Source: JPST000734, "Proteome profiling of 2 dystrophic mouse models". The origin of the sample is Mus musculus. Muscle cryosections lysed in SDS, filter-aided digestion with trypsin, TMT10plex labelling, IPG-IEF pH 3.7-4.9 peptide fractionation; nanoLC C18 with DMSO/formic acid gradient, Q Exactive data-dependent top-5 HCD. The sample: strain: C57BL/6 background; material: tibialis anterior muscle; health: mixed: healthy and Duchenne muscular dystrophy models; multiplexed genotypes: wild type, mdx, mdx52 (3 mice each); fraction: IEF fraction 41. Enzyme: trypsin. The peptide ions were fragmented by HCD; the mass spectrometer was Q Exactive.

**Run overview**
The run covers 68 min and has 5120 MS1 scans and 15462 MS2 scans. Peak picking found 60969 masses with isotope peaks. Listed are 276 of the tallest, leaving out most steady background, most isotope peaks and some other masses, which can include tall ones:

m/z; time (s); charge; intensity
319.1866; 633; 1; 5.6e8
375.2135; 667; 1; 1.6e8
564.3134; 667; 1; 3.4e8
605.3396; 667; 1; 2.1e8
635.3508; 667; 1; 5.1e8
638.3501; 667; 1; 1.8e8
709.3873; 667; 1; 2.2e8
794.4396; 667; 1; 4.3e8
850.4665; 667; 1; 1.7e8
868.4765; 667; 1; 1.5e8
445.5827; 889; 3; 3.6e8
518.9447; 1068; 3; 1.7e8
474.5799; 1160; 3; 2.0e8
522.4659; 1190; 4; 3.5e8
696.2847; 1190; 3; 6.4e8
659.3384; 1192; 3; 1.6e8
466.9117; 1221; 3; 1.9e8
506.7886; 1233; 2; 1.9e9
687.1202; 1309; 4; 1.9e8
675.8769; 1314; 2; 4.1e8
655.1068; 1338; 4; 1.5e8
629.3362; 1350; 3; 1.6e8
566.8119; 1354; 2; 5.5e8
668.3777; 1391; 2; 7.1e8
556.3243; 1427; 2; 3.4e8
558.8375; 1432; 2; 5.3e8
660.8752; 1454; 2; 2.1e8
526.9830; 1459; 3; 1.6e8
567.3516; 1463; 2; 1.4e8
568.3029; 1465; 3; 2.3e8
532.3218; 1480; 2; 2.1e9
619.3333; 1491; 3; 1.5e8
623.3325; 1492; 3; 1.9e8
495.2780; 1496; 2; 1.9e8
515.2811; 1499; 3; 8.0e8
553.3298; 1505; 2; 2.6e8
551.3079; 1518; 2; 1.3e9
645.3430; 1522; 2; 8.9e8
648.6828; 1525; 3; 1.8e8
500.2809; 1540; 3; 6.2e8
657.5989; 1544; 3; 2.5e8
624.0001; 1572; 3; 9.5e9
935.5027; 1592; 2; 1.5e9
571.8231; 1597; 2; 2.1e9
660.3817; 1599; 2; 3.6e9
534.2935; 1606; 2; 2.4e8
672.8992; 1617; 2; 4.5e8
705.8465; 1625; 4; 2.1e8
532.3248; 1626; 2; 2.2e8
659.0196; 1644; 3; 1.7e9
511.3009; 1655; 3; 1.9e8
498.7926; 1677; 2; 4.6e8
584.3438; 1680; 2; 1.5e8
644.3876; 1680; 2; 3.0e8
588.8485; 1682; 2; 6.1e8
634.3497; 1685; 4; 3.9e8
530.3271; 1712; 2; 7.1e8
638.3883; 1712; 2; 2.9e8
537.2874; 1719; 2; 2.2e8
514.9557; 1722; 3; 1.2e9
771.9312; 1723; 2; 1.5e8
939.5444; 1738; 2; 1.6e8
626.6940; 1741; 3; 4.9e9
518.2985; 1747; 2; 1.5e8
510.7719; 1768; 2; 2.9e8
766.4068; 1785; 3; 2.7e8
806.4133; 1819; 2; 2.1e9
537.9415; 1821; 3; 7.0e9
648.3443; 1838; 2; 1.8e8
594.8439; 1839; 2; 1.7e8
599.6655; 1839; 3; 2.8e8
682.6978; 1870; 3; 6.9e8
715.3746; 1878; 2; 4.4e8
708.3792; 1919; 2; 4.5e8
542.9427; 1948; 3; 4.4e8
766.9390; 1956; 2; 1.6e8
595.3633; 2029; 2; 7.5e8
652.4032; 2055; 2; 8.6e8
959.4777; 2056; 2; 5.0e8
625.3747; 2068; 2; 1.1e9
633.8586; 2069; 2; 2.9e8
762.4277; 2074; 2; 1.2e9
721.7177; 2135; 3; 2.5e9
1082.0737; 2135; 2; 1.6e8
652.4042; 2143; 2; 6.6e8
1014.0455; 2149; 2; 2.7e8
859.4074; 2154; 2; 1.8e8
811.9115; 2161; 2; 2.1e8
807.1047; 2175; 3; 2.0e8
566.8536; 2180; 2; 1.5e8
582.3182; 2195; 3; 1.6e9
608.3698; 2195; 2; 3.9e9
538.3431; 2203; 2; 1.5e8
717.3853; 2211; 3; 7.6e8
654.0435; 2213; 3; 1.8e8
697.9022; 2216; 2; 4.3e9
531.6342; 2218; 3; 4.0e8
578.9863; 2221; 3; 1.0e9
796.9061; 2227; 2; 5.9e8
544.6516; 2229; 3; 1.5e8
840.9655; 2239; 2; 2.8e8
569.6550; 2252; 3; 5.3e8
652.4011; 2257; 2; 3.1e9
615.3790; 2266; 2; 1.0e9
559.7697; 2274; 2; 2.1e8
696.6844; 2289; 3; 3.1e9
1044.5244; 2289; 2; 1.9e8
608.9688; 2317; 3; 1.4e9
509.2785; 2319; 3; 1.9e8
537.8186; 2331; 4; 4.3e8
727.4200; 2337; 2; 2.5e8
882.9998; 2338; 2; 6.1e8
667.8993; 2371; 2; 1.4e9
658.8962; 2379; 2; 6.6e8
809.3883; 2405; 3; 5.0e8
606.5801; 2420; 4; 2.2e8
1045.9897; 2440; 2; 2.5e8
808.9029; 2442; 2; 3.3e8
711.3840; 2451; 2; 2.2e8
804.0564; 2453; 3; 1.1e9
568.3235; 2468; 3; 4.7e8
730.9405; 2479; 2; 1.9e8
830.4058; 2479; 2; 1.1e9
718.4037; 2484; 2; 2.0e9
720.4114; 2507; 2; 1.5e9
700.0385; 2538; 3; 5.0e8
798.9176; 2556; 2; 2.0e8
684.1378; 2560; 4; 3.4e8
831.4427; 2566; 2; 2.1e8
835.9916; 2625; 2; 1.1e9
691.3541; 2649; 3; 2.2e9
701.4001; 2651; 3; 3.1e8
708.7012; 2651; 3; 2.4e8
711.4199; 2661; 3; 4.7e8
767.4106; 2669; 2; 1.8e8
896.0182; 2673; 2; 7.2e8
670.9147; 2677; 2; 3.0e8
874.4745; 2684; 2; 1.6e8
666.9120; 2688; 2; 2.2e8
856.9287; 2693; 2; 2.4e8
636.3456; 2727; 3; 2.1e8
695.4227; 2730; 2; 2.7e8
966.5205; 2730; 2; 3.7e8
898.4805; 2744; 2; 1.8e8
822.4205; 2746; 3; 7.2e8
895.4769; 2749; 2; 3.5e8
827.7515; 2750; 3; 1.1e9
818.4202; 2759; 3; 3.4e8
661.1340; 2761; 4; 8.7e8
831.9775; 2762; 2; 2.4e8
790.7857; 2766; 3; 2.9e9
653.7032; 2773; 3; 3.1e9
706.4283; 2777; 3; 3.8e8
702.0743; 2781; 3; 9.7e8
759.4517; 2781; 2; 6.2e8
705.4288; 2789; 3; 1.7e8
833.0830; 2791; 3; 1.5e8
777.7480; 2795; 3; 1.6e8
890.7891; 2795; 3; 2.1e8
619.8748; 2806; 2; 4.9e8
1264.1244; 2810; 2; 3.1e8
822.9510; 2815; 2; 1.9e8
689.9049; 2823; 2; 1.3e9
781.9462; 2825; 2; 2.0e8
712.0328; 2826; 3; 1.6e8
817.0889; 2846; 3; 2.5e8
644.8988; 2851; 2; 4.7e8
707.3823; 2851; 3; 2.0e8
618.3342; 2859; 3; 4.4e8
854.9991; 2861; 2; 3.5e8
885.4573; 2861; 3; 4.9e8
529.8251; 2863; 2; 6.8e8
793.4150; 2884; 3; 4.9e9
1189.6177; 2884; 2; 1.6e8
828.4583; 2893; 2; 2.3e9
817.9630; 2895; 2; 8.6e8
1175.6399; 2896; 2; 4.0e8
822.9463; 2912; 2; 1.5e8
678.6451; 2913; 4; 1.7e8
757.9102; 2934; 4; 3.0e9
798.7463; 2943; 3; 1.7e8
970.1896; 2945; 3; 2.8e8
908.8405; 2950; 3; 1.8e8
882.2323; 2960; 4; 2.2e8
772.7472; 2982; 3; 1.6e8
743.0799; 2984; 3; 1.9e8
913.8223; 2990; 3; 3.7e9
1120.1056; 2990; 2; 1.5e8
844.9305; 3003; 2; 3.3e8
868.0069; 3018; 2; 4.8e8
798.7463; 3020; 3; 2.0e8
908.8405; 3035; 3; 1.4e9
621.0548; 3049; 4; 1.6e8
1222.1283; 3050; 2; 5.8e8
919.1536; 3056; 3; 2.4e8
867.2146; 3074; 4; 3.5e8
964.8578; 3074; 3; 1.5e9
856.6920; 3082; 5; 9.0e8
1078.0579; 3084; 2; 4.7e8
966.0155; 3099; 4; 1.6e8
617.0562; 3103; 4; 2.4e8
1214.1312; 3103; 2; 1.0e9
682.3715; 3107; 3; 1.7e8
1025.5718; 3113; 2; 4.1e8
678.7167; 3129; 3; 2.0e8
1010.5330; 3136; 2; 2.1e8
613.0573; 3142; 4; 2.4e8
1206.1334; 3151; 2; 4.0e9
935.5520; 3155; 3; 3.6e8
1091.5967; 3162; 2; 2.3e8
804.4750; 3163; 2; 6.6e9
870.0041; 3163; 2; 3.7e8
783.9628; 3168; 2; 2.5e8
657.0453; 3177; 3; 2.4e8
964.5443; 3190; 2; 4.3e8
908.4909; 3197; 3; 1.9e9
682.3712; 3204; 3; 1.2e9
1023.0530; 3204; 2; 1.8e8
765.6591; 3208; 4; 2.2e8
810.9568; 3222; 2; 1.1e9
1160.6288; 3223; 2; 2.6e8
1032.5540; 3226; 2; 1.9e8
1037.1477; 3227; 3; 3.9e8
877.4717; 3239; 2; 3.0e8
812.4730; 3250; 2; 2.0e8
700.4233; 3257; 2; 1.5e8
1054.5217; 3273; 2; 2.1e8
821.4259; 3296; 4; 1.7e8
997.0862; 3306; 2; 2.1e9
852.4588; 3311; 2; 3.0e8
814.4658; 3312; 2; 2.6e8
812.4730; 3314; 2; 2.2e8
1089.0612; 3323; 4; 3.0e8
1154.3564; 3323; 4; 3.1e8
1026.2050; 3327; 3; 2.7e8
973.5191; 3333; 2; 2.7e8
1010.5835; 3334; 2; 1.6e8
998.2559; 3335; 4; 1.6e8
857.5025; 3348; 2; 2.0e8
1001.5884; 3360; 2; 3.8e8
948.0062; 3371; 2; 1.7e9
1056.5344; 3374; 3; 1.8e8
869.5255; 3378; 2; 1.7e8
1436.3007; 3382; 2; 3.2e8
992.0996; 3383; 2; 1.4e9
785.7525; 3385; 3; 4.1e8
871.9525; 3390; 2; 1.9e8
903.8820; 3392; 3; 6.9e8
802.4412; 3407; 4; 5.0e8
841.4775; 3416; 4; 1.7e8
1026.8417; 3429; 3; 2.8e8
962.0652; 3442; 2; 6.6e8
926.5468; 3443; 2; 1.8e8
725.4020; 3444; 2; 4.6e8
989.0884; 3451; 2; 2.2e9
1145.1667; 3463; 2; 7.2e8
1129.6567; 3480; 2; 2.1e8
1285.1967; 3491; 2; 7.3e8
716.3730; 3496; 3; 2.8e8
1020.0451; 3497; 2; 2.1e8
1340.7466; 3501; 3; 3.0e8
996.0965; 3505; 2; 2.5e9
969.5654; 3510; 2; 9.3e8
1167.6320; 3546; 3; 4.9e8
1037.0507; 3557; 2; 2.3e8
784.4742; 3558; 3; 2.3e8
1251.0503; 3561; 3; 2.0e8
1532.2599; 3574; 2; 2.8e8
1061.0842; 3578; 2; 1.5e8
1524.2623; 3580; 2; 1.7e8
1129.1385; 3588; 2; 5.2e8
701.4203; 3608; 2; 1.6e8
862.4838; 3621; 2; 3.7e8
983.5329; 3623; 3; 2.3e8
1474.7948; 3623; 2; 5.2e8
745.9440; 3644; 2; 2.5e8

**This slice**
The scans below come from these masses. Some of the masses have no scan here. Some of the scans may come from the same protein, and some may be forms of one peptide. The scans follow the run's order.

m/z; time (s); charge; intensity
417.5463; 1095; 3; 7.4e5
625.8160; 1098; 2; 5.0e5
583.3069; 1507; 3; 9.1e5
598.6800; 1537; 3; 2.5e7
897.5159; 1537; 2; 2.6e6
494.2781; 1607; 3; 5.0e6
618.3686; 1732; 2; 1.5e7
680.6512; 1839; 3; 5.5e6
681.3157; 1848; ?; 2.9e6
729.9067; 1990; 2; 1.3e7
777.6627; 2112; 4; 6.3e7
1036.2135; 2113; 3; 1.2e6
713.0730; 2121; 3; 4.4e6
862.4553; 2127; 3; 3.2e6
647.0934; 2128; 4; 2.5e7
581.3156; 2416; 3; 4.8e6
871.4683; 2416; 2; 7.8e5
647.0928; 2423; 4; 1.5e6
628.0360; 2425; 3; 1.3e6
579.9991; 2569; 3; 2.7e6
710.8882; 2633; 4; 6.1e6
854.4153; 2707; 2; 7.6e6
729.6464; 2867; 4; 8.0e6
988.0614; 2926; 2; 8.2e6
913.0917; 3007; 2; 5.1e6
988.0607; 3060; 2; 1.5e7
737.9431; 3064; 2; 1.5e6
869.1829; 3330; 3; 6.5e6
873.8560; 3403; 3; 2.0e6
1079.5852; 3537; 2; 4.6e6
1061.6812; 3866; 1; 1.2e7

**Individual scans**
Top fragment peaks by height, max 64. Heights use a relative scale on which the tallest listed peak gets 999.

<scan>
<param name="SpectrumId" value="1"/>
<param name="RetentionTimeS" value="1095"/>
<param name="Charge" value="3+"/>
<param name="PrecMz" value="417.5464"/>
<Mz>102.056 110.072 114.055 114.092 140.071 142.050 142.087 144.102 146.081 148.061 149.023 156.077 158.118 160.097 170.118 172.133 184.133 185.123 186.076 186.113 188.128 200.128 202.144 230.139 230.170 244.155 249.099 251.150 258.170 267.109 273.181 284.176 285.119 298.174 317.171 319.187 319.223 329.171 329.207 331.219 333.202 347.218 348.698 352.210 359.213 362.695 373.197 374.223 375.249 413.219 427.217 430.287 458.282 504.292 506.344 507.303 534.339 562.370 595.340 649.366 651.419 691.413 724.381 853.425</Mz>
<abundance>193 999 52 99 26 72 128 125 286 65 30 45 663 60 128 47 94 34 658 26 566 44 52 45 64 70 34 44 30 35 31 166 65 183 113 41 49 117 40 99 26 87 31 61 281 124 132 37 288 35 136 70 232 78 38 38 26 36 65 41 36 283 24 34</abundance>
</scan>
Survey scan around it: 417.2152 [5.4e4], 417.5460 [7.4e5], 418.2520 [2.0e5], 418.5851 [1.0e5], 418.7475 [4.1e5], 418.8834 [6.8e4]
Possible sequences:
#1 (+229.16)-EVHEELHE (99%)
Labelled peaks:
148.061 → y1
285.119 → y2
359.213 → b1
458.282 → b2
595.340 → b3
298.174 → b3^2
724.381 → b4
362.695 → b4^2
853.425 → b5
427.217 → b5^2
267.109 → y2-H2O
331.219 → a1
430.287 → a2
102.056 → imm(E)
110.072 → imm(H)
230.170 → whole tag

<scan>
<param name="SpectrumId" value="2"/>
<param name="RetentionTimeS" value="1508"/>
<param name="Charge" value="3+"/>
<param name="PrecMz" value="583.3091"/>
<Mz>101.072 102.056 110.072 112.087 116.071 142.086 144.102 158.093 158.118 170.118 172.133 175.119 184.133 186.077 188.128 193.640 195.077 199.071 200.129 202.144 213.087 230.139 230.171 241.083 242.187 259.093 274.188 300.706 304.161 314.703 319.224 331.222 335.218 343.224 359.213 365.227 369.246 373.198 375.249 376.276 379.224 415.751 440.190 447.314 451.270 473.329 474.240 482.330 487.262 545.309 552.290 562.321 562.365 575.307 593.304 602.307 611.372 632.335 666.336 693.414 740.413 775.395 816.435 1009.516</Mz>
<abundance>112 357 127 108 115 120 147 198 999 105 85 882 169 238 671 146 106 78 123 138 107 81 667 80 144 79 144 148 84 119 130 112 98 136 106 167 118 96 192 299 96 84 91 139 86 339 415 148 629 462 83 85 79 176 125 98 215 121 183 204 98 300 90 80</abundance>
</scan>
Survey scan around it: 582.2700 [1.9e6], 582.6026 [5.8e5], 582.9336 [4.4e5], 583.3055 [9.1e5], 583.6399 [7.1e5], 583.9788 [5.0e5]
Possible sequences:
#1 (+229.16)-RLEETDE(+14.02)SQLER (90%)
Labelled peaks:
175.119 → y1
304.161 → y2
545.309 → y4
632.335 → y5
775.395 → y6
193.640 → b1^2
314.703 → b3^2
379.224 → b4^2
487.262 → b6^2
602.307 → b8^2
666.336 → b9^2
158.093 → y1-NH3
482.330 → b2-NH3
611.372 → b3-NH3
740.413 → b4-NH3
593.304 → b8-H2O^2
101.072 → imm(Q)
102.056 → imm(E)
112.087 → imm(R-NH3)
230.171 → whole tag

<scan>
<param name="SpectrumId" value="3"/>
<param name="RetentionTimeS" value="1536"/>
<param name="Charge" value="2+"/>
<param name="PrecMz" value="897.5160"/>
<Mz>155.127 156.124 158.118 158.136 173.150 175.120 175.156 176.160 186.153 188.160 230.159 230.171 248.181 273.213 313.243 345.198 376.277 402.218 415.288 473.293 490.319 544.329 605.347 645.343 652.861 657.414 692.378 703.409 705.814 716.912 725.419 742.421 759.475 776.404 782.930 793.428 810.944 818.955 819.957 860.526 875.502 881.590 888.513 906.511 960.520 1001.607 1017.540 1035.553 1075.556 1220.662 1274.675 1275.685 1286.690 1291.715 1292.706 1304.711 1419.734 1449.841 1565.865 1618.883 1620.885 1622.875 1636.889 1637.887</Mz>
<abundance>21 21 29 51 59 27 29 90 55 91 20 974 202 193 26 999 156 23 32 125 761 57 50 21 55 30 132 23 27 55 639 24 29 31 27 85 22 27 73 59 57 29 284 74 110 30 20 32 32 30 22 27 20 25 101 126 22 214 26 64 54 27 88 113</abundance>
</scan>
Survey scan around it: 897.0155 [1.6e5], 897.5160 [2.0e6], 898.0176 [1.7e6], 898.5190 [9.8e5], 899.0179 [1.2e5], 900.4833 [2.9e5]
Possible sequences:
#1 (+229.16)-DGK(+229.16)ELTSDNK(+229.16) (99%)
Labelled peaks:
376.277 → y1
490.319 → y2
605.347 → y3
692.378 → y4
793.428 → y5
906.511 → y6
1035.553 → y7
1449.841 → y9
725.419 → y9^2
345.198 → b1
402.218 → b2
759.475 → b3
888.513 → b4
1001.607 → b5
1304.711 → b8
652.861 → b8^2
473.293 → y2-NH3
776.404 → y5-NH3
1017.540 → y7-H2O
716.912 → y9-NH3^2
1286.690 → b8-H2O
860.526 → a4
415.288 → GK(+229.16) internal
544.329 → GK(+229.16)E internal
657.414 → GK(+229.16)EL internal
230.171 → whole tag

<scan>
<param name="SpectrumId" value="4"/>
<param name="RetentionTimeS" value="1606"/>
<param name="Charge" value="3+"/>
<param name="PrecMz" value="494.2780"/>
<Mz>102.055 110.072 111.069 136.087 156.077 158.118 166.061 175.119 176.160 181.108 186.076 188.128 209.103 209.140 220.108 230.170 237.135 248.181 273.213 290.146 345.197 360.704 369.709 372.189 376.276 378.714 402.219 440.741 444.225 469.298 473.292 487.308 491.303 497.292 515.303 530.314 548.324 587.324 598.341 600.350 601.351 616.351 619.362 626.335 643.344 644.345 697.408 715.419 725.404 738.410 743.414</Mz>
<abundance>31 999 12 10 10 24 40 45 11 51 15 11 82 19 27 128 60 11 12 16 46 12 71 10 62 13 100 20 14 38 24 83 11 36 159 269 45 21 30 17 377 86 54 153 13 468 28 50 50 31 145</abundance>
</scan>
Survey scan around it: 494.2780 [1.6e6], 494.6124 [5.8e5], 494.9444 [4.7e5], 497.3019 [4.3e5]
Possible sequences: no confident match

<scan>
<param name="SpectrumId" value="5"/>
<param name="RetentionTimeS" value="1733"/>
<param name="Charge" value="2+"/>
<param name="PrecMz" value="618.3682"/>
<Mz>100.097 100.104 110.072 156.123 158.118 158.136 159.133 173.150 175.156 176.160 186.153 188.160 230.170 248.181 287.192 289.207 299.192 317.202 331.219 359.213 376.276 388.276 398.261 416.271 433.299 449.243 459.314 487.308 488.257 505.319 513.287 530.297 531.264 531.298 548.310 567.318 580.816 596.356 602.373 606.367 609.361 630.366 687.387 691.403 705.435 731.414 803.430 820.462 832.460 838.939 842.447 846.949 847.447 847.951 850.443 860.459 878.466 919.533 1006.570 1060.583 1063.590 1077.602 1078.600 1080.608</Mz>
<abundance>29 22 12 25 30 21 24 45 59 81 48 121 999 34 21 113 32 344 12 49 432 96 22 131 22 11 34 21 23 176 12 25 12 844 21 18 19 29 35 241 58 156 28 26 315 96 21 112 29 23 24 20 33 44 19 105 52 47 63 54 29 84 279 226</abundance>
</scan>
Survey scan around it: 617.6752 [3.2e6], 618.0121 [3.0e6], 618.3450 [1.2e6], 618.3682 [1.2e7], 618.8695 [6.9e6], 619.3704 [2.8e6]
Possible sequences:
#1 (+229.16)-SVDVTEK(+229.16) (99%)
Labelled peaks:
376.276 → y1
505.319 → y2
606.367 → y3
705.435 → y4
820.462 → y5
919.533 → y6
317.202 → b1
416.271 → b2
531.298 → b3
630.366 → b4
731.414 → b5
860.459 → b6
487.308 → y2-H2O
803.430 → y5-NH3
398.261 → b2-H2O
513.287 → b3-H2O
842.447 → b6-H2O
289.207 → a1
388.276 → a2
602.373 → a4
832.460 → a6
609.361 → precursor-H2O^2
230.170 → whole tag

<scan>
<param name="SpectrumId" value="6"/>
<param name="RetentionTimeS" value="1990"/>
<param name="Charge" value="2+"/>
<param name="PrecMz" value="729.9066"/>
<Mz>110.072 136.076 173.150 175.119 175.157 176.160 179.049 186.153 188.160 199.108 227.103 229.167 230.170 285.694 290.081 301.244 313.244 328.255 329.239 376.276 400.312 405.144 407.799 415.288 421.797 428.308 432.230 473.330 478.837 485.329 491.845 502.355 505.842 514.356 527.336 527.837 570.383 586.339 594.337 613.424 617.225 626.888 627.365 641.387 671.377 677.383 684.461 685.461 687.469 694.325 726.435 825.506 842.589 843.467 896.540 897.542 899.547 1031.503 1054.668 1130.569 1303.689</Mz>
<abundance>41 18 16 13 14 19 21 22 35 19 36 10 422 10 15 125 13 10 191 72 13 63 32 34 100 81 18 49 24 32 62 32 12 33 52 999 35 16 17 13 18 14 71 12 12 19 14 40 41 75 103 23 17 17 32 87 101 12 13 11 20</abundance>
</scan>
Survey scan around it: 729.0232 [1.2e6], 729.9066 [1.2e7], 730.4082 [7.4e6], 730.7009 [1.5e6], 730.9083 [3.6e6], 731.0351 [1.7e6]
Possible sequences:
#1 (+229.16)-VVGK(+229.16)PDPEC(+57.02) (98%)
Labelled peaks:
179.049 → y1
405.144 → y3
617.225 → y5
1031.503 → y7
1130.569 → y8
329.239 → b1
428.308 → b2
485.329 → b3
842.589 → b4
421.797 → b4^2
1054.668 → b6
527.837 → b6^2
290.081 → y2-H2O
301.244 → a1
400.312 → a2
199.108 → PE-CO internal
227.103 → PE internal
415.288 → GK(+229.16) internal
514.356 → VGK(+229.16) internal
627.365 → GK(+229.16)PD internal
230.170 → whole tag

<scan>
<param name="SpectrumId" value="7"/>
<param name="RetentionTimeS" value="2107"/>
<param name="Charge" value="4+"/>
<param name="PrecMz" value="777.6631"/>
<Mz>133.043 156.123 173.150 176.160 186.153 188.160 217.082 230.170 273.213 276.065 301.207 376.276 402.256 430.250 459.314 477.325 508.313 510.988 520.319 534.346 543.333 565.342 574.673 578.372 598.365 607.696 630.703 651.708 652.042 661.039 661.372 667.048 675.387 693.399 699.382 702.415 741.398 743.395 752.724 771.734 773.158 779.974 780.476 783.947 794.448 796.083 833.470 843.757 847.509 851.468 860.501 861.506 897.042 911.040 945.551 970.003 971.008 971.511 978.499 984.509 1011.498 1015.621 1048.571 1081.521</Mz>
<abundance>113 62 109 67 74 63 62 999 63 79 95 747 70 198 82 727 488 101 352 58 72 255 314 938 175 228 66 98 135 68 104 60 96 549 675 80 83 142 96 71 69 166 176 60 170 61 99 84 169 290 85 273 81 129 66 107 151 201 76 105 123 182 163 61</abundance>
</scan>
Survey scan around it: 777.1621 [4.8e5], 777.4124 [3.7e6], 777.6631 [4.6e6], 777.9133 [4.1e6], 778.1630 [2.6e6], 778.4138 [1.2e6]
Possible sequences:
#1 (+229.16)-AELK(+229.16)DK(+229.16)GEYVC(+57.02)DC(+57.02)GTDTTK(+229.16) via the M+1 peak (99%)
Labelled peaks:
376.276 → y1
477.325 → y2
578.372 → y3
693.399 → y4
794.448 → y5
851.468 → y6
1011.498 → y7
301.207 → b1
430.250 → b2
543.333 → b3
1015.621 → b5
508.313 → b5^2
779.974 → b8^2
520.319 → b8^3
861.506 → b9^2
574.673 → b9^3
911.040 → b10^2
607.696 → b10^3
661.039 → b11^3
1048.571 → b12^2
699.382 → b12^3
752.724 → b13^3
771.734 → b14^3
843.757 → b16^3
459.314 → y2-H2O
675.387 → y4-H2O
273.213 → a1
402.256 → a2
773.158 → precursor-NH3^4
217.082 → TD internal
276.065 → C(+57.02)D internal
133.043 → imm(C(cam))
230.170 → whole tag
661.372 → b11^3 isotope
780.476 → b8^2 isotope

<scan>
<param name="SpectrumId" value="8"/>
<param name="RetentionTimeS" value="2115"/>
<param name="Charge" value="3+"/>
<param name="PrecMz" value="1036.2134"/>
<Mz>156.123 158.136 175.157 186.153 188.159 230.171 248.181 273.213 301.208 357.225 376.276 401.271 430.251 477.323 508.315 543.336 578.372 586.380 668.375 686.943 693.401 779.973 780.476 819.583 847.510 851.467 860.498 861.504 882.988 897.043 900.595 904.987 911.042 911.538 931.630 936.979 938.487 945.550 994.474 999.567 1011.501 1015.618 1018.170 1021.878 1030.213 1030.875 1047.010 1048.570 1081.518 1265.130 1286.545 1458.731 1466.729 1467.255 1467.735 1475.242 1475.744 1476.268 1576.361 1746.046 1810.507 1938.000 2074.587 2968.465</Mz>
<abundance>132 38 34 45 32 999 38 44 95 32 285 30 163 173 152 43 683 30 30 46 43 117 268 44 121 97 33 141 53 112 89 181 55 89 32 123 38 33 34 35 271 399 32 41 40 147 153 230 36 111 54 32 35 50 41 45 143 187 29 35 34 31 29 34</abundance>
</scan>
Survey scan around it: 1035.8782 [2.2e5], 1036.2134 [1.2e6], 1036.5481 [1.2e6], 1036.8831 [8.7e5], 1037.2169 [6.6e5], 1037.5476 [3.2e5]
Possible sequences:
#1 (+229.16)-AELK(+229.16)DK(+229.16)GEYVC(+57.02)DC(+57.02)GTDTTK(+229.16) (99%)
Labelled peaks:
376.276 → y1
477.323 → y2
578.372 → y3
693.401 → y4
851.467 → y6
1011.501 → y7
1286.545 → y9
301.208 → b1
430.251 → b2
543.336 → b3
900.595 → b4
1015.618 → b5
508.315 → b5^2
686.943 → b6^2
779.973 → b8^2
861.504 → b9^2
911.042 → b10^2
1048.570 → b12^2
1265.130 → b16^2
994.474 → y7-NH3
273.213 → a1
1030.213 → precursor-H2O^3
586.380 → LK(+229.16)D internal
230.171 → whole tag
911.538 → b10^2 isotope

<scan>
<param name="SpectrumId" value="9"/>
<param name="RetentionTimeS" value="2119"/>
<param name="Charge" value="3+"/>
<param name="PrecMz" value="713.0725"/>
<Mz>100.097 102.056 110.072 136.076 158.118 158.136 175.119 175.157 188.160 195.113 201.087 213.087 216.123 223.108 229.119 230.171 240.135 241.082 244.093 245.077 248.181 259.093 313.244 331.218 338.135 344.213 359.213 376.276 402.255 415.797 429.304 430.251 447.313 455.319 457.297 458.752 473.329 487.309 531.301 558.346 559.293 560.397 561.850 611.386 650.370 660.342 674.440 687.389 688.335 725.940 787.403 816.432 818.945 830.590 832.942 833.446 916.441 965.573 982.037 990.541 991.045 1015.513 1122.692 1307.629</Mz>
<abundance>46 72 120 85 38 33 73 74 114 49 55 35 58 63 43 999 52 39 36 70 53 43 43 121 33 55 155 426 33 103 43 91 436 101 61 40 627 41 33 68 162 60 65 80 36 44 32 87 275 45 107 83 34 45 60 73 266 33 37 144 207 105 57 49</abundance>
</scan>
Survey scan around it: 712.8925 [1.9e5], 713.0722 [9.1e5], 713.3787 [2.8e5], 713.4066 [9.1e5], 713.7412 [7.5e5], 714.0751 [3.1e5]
Possible sequences:
#1 (+229.16)-EAEEVEVYEK(+229.16)PK(+229.16) (99%)
Labelled peaks:
376.276 → y1
473.329 → y2
830.590 → y3
415.797 → y3^2
1122.692 → y5
561.850 → y5^2
611.386 → y6^2
359.213 → b1
430.251 → b2
559.293 → b3
688.335 → b4
787.403 → b5
916.441 → b6
1015.513 → b7
1307.629 → b9
832.942 → b10^2
455.319 → y2-H2O
331.218 → a1
402.255 → a2
531.301 → a3
660.342 → a4
201.087 → AE internal
229.119 → EV internal
241.082 → EE-H2O internal
259.093 → EE internal
487.309 → EK(+229.16) internal
650.370 → YEK(+229.16) internal
102.056 → imm(E)
136.076 → imm(Y)
230.171 → whole tag
833.446 → b10^2 isotope

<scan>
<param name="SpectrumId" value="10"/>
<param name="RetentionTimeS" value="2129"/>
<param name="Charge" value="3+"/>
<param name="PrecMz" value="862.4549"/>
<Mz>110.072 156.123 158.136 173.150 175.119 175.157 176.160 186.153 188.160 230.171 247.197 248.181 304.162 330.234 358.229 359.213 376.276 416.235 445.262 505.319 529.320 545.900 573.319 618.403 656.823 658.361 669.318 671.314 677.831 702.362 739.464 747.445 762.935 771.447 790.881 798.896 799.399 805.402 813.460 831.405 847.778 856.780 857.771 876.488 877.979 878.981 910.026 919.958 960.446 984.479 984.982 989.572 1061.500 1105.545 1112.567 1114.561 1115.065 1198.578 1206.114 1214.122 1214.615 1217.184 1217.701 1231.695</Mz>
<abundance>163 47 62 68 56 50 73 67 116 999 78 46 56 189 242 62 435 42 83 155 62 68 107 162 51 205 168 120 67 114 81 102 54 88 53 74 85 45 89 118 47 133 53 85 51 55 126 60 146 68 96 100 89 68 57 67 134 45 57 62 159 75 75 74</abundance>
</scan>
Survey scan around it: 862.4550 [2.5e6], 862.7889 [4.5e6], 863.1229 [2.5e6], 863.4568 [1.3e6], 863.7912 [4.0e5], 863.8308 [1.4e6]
Possible sequences:
#1 (+229.16)-QSQEEETHRLEIEELEK(+229.16) (99%)
Labelled peaks:
376.276 → y1
505.319 → y2
618.403 → y3
747.445 → y4
876.488 → y5
989.572 → y6
1231.695 → y8
762.935 → y10^2
813.460 → y11^2
877.979 → y12^2
1114.561 → y16^2
358.229 → b1
445.262 → b2
573.319 → b3
702.362 → b4
831.405 → b5
960.446 → b6
1061.500 → b7
677.831 → b9^2
798.896 → b11^2
919.958 → b13^2
984.479 → b14^2
1105.545 → b16^2
669.318 → b9-NH3^2
330.234 → a1
856.780 → precursor-NH3^3
110.072 → imm(H)
230.171 → whole tag
799.399 → b11^2 isotope
984.982 → b14^2 isotope
1115.065 → y16^2 isotope

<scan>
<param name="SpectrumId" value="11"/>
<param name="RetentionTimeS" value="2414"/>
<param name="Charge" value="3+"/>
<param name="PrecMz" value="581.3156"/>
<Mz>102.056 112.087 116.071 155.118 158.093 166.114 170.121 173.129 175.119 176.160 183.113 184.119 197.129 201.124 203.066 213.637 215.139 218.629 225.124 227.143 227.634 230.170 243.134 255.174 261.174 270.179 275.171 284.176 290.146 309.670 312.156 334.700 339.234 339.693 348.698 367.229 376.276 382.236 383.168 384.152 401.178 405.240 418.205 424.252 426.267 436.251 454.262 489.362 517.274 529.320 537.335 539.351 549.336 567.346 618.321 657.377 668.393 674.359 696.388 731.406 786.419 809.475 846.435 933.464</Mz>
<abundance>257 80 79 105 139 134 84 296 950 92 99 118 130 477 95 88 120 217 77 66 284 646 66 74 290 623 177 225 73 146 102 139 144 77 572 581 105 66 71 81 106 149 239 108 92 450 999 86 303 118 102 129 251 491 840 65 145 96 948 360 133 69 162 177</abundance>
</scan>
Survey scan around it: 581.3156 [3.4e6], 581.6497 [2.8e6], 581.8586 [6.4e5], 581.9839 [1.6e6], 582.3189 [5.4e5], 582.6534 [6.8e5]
Possible sequences:
#1 (+229.16)-HSLELSN(+0.98)LTVQDR (99%)
Labelled peaks:
175.119 → y1
290.146 → y2
418.205 → y3
517.274 → y4
618.321 → y5
731.406 → y6
846.435 → y7
933.464 → y8
367.229 → b1
184.119 → b1^2
454.262 → b2
227.634 → b2^2
567.346 → b3
284.176 → b3^2
696.388 → b4
348.698 → b4^2
809.475 → b5
405.240 → b5^2
158.093 → y1-NH3
401.178 → y3-NH3
436.251 → b2-H2O
218.629 → b2-H2O^2
549.336 → b3-H2O
275.171 → b3-H2O^2
339.693 → b4-H2O^2
339.234 → a1
426.267 → a2
539.351 → a3
668.393 → a4
173.129 → SL-CO internal
183.113 → SL-H2O internal
197.129 → LT-H2O internal
201.124 → SL internal
203.066 → SN(+0.98) internal
215.139 → LT internal
225.124 → LE-H2O internal
243.134 → LE internal
102.056 → imm(E)
112.087 → imm(R-NH3)
230.170 → whole tag

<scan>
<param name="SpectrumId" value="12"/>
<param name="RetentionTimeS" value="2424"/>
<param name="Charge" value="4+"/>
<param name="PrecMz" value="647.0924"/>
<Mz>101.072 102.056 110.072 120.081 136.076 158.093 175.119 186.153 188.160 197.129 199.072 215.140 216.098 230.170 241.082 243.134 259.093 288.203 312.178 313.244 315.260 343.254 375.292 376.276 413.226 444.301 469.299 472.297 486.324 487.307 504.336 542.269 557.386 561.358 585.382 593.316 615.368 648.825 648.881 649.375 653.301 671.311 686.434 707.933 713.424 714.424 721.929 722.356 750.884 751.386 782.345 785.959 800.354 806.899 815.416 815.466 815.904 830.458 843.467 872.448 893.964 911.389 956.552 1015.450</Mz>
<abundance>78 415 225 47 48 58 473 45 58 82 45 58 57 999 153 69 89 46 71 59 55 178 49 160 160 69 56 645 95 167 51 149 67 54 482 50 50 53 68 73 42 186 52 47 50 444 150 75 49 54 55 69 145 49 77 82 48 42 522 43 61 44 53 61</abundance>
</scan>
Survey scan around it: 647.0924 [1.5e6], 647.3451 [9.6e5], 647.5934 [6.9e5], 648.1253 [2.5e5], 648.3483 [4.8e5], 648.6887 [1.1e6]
Possible sequences: not identified

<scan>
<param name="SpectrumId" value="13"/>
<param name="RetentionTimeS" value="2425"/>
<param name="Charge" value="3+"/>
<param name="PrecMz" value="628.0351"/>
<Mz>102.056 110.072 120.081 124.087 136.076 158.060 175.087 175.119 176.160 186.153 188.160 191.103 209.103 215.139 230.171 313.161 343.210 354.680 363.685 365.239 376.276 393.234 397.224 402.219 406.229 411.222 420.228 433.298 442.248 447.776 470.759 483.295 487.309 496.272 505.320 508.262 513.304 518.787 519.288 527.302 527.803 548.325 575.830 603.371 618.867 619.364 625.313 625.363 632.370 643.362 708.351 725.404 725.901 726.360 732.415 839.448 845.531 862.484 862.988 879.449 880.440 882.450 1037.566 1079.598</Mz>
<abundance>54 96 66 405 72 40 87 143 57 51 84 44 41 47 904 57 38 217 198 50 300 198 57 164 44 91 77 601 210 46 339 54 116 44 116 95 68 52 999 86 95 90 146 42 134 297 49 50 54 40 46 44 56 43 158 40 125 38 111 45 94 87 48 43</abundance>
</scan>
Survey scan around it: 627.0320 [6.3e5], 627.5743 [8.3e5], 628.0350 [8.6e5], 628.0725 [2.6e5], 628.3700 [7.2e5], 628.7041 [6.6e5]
Possible sequences:
#1 (+229.16)-GDK(+229.16)YDIIADGK(+229.16) (99%)
Labelled peaks:
376.276 → y1
433.298 → y2
548.325 → y3
619.364 → y4
845.531 → y6
402.219 → b2
1037.566 → b5
519.288 → b5^2
575.830 → b6^2
632.370 → b7^2
725.404 → b9^2
136.076 → imm(Y)
230.171 → whole tag
725.901 → b9^2 isotope

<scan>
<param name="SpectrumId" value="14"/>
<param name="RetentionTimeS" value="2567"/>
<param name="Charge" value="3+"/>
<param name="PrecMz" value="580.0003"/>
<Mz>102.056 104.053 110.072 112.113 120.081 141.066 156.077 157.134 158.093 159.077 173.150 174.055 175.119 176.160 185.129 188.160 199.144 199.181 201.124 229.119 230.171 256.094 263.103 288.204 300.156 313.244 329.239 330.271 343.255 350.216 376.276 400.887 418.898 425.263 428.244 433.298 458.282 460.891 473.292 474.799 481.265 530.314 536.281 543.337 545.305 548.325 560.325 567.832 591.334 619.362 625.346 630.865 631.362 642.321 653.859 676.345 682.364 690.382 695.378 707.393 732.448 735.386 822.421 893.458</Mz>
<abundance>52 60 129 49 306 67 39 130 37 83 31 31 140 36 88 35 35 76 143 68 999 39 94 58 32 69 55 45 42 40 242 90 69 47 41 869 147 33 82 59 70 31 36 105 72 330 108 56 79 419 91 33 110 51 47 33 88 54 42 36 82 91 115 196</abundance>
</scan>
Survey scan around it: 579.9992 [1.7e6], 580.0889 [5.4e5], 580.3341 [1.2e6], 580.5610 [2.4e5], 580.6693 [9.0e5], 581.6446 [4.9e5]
Possible sequences:
#1 ASDK(+229.16)FDIIADGK(+229.16) (99%)
Labelled peaks:
376.276 → y1
433.298 → y2
548.325 → y3
619.362 → y4
732.448 → y5
159.077 → b2
631.362 → b4
893.458 → b6
530.314 → y3-H2O
141.066 → b2-H2O
256.094 → b3-H2O
157.134 → IA-CO internal
185.129 → IA internal
201.124 → DI-CO internal
229.119 → DI internal
263.103 → FD internal
300.156 → IAD internal
473.292 → DK(+229.16) internal
560.325 → SDK(+229.16) internal
707.393 → SDK(+229.16)F internal
735.386 → DK(+229.16)FD internal
120.081 → imm(F)
230.171 → whole tag

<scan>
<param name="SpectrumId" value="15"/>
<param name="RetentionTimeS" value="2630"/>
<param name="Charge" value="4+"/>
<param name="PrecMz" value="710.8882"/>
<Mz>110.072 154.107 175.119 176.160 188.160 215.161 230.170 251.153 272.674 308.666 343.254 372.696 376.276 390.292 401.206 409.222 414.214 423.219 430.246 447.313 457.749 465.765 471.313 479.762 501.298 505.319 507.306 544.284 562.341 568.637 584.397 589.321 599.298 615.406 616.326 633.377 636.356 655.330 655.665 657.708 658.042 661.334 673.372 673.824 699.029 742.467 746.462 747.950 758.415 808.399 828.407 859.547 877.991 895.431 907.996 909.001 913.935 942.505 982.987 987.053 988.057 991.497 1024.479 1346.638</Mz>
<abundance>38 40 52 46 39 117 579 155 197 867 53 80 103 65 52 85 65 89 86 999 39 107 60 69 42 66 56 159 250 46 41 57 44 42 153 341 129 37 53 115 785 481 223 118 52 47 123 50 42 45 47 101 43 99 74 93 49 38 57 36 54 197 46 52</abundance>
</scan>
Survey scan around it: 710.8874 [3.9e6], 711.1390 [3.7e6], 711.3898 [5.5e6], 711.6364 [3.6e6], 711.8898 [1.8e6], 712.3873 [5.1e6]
Possible sequences: unassigned

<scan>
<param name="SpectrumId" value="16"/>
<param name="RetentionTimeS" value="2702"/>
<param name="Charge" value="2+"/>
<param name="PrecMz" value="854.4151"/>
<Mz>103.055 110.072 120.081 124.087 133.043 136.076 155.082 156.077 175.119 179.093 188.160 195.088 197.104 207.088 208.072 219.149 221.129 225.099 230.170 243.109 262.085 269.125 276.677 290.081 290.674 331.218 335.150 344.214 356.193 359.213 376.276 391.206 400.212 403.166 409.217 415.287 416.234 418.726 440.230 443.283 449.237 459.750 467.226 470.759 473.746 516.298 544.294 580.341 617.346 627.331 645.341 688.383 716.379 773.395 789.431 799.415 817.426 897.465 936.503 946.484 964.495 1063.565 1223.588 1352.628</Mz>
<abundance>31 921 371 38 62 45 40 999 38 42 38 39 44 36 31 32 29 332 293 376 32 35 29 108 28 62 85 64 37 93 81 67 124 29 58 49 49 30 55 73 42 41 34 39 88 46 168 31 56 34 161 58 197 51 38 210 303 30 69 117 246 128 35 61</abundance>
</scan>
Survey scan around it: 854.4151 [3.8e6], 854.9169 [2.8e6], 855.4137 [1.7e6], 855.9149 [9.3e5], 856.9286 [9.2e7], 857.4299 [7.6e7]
Possible sequences:
#1 (+229.16)-EGQTATFVC(+57.02)ELSH (99%)
Labelled peaks:
156.077 → y1
243.109 → y2
356.193 → y3
359.213 → b1
416.234 → b2
544.294 → b3
645.341 → b4
716.379 → b5
817.426 → b6
964.495 → b7
1063.565 → b8
1223.588 → b9
1352.628 → b10
225.099 → y2-H2O
467.226 → y4-H2O
627.331 → b4-H2O
799.415 → b6-H2O
946.484 → b7-H2O
331.218 → a1
516.298 → a3
617.346 → a4
688.383 → a5
789.431 → a6
936.503 → a7
262.085 → C(+57.02)E-CO internal
290.081 → C(+57.02)E internal
403.166 → C(+57.02)EL internal
110.072 → imm(H)
120.081 → imm(F)
133.043 → imm(C(cam))
230.170 → whole tag

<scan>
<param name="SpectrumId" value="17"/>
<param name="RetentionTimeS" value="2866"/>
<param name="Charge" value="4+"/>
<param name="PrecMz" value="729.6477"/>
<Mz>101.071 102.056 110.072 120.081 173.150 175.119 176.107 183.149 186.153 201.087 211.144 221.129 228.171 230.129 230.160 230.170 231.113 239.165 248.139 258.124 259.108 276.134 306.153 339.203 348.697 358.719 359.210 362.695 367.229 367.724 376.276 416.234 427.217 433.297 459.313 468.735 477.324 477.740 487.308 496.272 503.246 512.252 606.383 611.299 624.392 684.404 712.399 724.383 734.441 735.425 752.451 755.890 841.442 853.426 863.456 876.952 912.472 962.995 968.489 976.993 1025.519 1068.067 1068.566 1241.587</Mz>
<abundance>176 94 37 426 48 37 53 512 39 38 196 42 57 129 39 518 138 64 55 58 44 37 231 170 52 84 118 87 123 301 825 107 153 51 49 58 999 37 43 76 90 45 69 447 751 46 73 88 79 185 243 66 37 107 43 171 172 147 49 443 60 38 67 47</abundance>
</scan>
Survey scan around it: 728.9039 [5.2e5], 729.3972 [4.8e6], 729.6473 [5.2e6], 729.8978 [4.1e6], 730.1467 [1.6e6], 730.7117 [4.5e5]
Possible sequences:
#1 (+229.16)-HEDLETSAELRIEAEPIQFTK(+229.16) via the M+1 peak (99%)
Labelled peaks:
376.276 → y1
477.324 → y2
239.165 → y2^2
624.392 → y3
752.451 → y4
367.229 → b1
496.272 → b2
611.299 → b3
306.153 → b3^2
724.383 → b4
362.695 → b4^2
853.426 → b5
427.217 → b5^2
477.740 → b6^2
1241.587 → b9
755.890 → b11^2
876.952 → b13^2
912.472 → b14^2
976.993 → b15^2
1025.519 → b16^2
459.313 → y2-H2O
230.160 → y2-H2O^2
606.383 → y3-H2O
734.441 → y4-H2O
735.425 → y4-NH3
367.724 → y4-H2O^2
468.735 → b6-H2O^2
512.252 → b7-H2O^2
183.149 → PI-CO internal
201.087 → AE internal
211.144 → PI internal
248.139 → QF-CO internal
276.134 → QF internal
339.203 → PIQ internal
101.071 → imm(Q)
102.056 → imm(E)
110.072 → imm(H)
120.081 → imm(F)
230.170 → whole tag

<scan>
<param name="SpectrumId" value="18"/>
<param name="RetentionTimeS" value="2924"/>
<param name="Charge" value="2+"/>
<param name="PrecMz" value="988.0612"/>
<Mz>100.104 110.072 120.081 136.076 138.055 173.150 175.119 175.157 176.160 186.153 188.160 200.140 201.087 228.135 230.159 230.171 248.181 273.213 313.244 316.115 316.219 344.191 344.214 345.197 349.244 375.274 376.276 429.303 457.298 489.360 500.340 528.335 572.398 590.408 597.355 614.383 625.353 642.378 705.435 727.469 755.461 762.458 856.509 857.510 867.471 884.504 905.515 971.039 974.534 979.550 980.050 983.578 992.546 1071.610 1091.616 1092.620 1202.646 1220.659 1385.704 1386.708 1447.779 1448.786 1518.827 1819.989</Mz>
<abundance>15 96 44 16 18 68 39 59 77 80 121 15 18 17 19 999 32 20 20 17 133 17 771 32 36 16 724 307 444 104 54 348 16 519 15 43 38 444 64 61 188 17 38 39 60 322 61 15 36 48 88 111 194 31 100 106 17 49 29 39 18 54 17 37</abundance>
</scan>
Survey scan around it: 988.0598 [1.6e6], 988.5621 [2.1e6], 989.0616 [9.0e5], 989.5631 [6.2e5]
Possible sequences:
#1 (+229.16)-NLANLEVSE(+14.02)GDTIK(+229.16) (90%)
Labelled peaks:
376.276 → y1
489.360 → y2
590.408 → y3
705.435 → y4
762.458 → y5
905.515 → y6
992.546 → y7
1091.616 → y8
1220.659 → y9
1447.779 → y11
1518.827 → y12
344.214 → b1
457.298 → b2
528.335 → b3
642.378 → b4
755.461 → b5
884.504 → b6
983.578 → b7
1385.704 → b11
572.398 → y3-H2O
974.534 → y7-H2O
1202.646 → y9-H2O
625.353 → b4-NH3
867.471 → b6-NH3
316.219 → a1
429.303 → a2
500.340 → a3
614.383 → a4
727.469 → a5
856.509 → a6
979.550 → precursor-NH3^2
200.140 → NL-CO internal
201.087 → E(+14.02)G internal
228.135 → NL internal
316.115 → E(+14.02)GD internal
230.171 → whole tag
857.510 → a6 isotope
980.050 → precursor-NH3^2 isotope
1092.620 → y8 isotope
1386.708 → b11 isotope

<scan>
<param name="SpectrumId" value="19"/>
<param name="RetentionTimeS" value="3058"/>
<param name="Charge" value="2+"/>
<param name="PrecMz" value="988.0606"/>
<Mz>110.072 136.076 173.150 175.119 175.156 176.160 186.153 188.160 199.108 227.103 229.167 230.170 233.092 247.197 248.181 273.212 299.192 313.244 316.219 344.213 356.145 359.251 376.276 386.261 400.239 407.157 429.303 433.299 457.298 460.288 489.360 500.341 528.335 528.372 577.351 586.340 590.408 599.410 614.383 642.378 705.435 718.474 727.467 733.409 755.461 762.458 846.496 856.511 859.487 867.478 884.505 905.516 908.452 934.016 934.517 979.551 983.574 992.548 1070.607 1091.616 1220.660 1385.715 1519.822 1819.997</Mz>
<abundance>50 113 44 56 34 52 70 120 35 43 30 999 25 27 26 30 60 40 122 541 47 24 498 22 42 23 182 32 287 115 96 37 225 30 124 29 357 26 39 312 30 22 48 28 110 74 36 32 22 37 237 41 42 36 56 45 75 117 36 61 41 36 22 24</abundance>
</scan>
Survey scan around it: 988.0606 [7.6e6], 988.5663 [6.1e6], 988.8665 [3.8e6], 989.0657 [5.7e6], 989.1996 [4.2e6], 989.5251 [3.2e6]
Same precursor as scan 18, but 2 min later. Shared peaks include scan 18's y2, y3, y4, y5, y6, y7, y8 and y9.
Possible sequences:
#1 (+229.16)-NLANLEVSE(+14.02)GDTIK(+229.16) (90%)
Labelled peaks:
376.276 → y1
489.360 → y2
590.408 → y3
705.435 → y4
762.458 → y5
905.516 → y6
992.548 → y7
1091.616 → y8
1220.660 → y9
344.213 → b1
457.298 → b2
528.335 → b3
642.378 → b4
755.461 → b5
884.505 → b6
983.574 → b7
1070.607 → b8
1385.715 → b11
359.251 → y1-NH3
867.478 → b6-NH3
316.219 → a1
429.303 → a2
500.341 → a3
614.383 → a4
727.467 → a5
856.511 → a6
979.551 → precursor-NH3^2
230.170 → whole tag

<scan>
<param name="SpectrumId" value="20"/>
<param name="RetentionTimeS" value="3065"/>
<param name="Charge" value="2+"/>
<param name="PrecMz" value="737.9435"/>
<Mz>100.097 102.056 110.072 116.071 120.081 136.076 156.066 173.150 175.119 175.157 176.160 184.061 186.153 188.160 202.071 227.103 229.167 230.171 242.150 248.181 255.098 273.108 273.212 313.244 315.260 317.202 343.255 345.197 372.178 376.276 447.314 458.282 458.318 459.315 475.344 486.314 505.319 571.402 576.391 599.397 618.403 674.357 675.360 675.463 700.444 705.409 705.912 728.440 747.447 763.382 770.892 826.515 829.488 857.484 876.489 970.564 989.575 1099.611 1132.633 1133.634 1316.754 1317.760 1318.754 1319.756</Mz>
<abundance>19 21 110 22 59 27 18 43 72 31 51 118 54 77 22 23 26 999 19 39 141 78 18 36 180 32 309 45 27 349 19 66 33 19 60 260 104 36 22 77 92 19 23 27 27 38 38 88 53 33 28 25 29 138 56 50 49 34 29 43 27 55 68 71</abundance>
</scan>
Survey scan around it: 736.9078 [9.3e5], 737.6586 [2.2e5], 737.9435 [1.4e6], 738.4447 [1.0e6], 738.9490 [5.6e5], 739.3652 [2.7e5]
Against scan 10, this peptide measures about 1110.47 Da lighter. Recurring here: scan 10's y1, y2, y3, y4, y5 and y6.
Possible sequences:
#1 (+229.16)-LE(+14.02)IEELEK(+229.16) (90%)
Labelled peaks:
376.276 → y1
505.319 → y2
618.403 → y3
747.447 → y4
876.489 → y5
989.575 → y6
1132.633 → y7
343.255 → b1
486.314 → b2
599.397 → b3
728.440 → b4
857.484 → b5
970.564 → b6
1099.611 → b7
315.260 → a1
458.318 → a2
571.402 → a3
700.444 → a4
829.488 → a5
372.178 → IEE internal
102.056 → imm(E)
230.171 → whole tag

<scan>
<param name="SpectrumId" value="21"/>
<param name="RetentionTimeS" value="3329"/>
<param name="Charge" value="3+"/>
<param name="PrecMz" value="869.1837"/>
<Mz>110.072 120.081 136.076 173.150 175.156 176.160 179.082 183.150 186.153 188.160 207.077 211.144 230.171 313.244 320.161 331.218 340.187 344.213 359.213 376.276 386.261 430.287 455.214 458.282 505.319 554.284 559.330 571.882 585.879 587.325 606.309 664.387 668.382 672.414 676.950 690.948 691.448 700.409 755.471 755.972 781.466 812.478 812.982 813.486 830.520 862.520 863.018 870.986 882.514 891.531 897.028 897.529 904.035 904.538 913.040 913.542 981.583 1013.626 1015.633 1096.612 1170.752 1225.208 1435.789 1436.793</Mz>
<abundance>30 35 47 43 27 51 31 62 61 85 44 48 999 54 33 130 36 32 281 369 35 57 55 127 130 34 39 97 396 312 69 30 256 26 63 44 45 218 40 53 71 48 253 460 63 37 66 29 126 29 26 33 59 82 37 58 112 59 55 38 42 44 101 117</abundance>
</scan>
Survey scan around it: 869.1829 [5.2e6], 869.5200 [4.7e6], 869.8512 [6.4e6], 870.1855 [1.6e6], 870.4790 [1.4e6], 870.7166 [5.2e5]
Possible sequences:
#1 (+229.16)-EVELLK(+229.16)PIEDVTIYEK(+229.16) (99%)
Labelled peaks:
376.276 → y1
505.319 → y2
668.382 → y3
781.466 → y4
882.514 → y5
981.583 → y6
1096.612 → y7
1435.789 → y10
897.028 → y11^2
359.213 → b1
458.282 → b2
587.325 → b3
700.409 → b4
813.486 → b5
1170.752 → b6
585.879 → b6^2
690.948 → b8^2
755.471 → b9^2
812.982 → b10^2
862.520 → b11^2
913.040 → b12^2
904.035 → b12-H2O^2
331.218 → a1
430.287 → a2
559.330 → a3
672.414 → a4
183.150 → PI-CO internal
211.144 → PI internal
340.187 → PIE internal
455.214 → PIED internal
554.284 → PIEDV internal
136.076 → imm(Y)
230.171 → whole tag
691.448 → b8^2 isotope
755.972 → b9^2 isotope
863.018 → b11^2 isotope
897.529 → y11^2 isotope
904.538 → b12-H2O^2 isotope
913.542 → b12^2 isotope
1436.793 → y10 isotope

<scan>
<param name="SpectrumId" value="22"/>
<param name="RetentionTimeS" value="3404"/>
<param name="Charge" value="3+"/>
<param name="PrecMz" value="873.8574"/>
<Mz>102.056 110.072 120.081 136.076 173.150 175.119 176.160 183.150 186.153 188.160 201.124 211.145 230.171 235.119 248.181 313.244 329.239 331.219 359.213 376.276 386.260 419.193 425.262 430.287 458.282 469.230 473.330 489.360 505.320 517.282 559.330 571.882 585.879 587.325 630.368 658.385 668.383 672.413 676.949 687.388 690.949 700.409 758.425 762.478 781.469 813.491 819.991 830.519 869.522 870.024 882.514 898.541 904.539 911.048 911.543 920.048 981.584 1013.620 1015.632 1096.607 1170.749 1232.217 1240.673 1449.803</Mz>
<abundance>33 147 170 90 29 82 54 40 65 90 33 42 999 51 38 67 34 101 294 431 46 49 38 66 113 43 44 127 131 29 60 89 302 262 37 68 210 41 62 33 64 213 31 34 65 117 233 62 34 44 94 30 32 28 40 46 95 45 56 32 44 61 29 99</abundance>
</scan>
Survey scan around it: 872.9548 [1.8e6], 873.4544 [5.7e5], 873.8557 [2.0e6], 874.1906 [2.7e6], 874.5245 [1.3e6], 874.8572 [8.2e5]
Against scan 21, this peptide measures about 14.02 Da heavier. Shared peaks include scan 21's b8^2, y1, y2, y3, y4, y5, y6 and y7. Moved by the same mass, divided by the ion's charge: scan 21's b9^2 to 762.478, b10^2 to 819.991, b11^2 to 869.522, b12^2 to 920.048, y10 to 1449.803.
Possible sequences:
#1 (+229.16)-EVELLK(+229.16)PIE(+14.02)DVTIYEK(+229.16) (90%)
Labelled peaks:
376.276 → y1
505.320 → y2
668.383 → y3
781.469 → y4
882.514 → y5
981.584 → y6
1096.607 → y7
1449.803 → y10
359.213 → b1
458.282 → b2
587.325 → b3
700.409 → b4
813.491 → b5
1170.749 → b6
585.879 → b6^2
690.949 → b8^2
762.478 → b9^2
819.991 → b10^2
869.522 → b11^2
920.048 → b12^2
911.048 → b12-H2O^2
911.543 → b12-NH3^2
331.219 → a1
430.287 → a2
559.330 → a3
672.413 → a4
183.150 → PI-CO internal
201.124 → VT internal
211.145 → PI internal
469.230 → PIE(+14.02)D internal
102.056 → imm(E)
136.076 → imm(Y)
230.171 → whole tag
870.024 → b11^2 isotope

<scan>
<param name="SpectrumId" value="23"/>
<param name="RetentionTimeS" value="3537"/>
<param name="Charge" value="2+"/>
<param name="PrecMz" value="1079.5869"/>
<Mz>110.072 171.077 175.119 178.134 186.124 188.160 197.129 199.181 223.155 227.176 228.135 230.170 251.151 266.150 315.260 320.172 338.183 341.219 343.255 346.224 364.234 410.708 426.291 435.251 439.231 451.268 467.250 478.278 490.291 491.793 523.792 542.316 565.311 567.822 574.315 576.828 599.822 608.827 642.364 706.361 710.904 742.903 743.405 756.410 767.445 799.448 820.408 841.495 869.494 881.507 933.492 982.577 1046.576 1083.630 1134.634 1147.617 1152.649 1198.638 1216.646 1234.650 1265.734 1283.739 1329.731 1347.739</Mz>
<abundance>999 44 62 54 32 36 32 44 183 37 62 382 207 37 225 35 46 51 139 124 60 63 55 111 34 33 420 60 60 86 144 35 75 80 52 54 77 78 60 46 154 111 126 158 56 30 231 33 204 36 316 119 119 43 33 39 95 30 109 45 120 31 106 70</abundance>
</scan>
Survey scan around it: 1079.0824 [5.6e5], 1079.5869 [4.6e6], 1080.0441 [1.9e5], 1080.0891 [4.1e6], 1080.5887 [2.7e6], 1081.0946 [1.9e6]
Possible sequences:
#1 (+229.16)-IM(+15.99)SENLLTSIHILNVDT (99%)
Labelled peaks:
343.255 → b1
490.291 → b2
706.361 → b4
820.408 → b5
933.492 → b6
1046.576 → b7
1147.617 → b8
1234.650 → b9
1347.739 → b10
742.903 → b11^2
799.448 → b12^2
426.291 → b2-CH4SO
642.364 → b4-CH4SO
756.410 → b5-CH4SO
869.494 → b6-CH4SO
982.577 → b7-CH4SO
1083.630 → b8-CH4SO
1216.646 → b9-H2O
1283.739 → b10-CH4SO
1329.731 → b10-H2O
315.260 → a1
320.172 → SIH-H2O internal
338.183 → SIH internal
341.219 → NLL internal
364.234 → IHI internal
439.231 → TSIH internal
451.268 → SIHI internal
478.278 → HILN internal
110.072 → imm(H)
230.170 → whole tag
743.405 → b11^2 isotope

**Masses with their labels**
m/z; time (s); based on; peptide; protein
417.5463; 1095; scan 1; (+229.16)-EVHEELHE; Ttn
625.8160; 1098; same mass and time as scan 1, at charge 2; (+229.16)-EVHEELHE; Ttn
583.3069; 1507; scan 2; (+229.16)-RLEETDE(+14.02)SQLER; Ttn
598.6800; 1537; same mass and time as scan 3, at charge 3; (+229.16)-DGK(+229.16)ELTSDNK(+229.16); Ttn
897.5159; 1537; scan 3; (+229.16)-DGK(+229.16)ELTSDNK(+229.16); Ttn
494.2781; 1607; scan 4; unknown; -
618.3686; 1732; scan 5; (+229.16)-SVDVTEK(+229.16); Ttn (or a close relative)
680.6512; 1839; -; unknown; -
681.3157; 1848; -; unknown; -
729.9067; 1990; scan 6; (+229.16)-VVGK(+229.16)PDPEC(+57.02); Ttn
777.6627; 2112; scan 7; (+229.16)-AELK(+229.16)DK(+229.16)GEYVC(+57.02)DC(+57.02)GTDTTK(+229.16) via the M+1 peak; Ttn
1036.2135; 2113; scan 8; (+229.16)-AELK(+229.16)DK(+229.16)GEYVC(+57.02)DC(+57.02)GTDTTK(+229.16); Ttn
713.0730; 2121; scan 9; (+229.16)-EAEEVEVYEK(+229.16)PK(+229.16); Ttn
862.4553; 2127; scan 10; (+229.16)-QSQEEETHRLEIEELEK(+229.16); Ttn
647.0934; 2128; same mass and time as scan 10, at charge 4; (+229.16)-QSQEEETHRLEIEELEK(+229.16); Ttn
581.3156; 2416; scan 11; (+229.16)-HSLELSN(+0.98)LTVQDR; Ttn
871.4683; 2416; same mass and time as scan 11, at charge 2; (+229.16)-HSLELSN(+0.98)LTVQDR; Ttn
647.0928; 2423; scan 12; unknown; -
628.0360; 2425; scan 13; (+229.16)-GDK(+229.16)YDIIADGK(+229.16); Ttn
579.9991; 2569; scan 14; ASDK(+229.16)FDIIADGK(+229.16); Ttn
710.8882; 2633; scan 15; unknown; -
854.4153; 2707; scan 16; (+229.16)-EGQTATFVC(+57.02)ELSH; Ttn
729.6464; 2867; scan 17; (+229.16)-HEDLETSAELRIEAEPIQFTK(+229.16) via the M+1 peak; Ttn
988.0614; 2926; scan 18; (+229.16)-NLANLEVSE(+14.02)GDTIK(+229.16); Ttn
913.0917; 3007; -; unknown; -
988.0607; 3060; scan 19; (+229.16)-NLANLEVSE(+14.02)GDTIK(+229.16); Ttn
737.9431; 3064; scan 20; (+229.16)-LE(+14.02)IEELEK(+229.16); Ttn
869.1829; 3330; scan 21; (+229.16)-EVELLK(+229.16)PIEDVTIYEK(+229.16); Ttn
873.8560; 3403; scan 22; (+229.16)-EVELLK(+229.16)PIE(+14.02)DVTIYEK(+229.16); Ttn
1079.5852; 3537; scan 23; (+229.16)-IM(+15.99)SENLLTSIHILNVDT; Ttn
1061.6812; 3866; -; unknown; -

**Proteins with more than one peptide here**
- Scans 1, 2, 3, 5, 6, 7, 8, 9, 10, 11, 13, 14, 16, 17, 18, 19, 20, 21, 22 and 23: 17 peptides of Titin (Ttn, A2ASS6). These scans cover residues 1448-1459, 2107-2115, 4494-4506, 6037-6043, 8335-8351, 8510-8519, 9503-9519, 9706-9726, 10042-10049, 11360-11371, 13185-13200, 13315-13326, 13376-13388, 13512-13530, 14257-14270 and 14383-14393 of its 35213 residues. 1 of the peptides could also come from a close relative.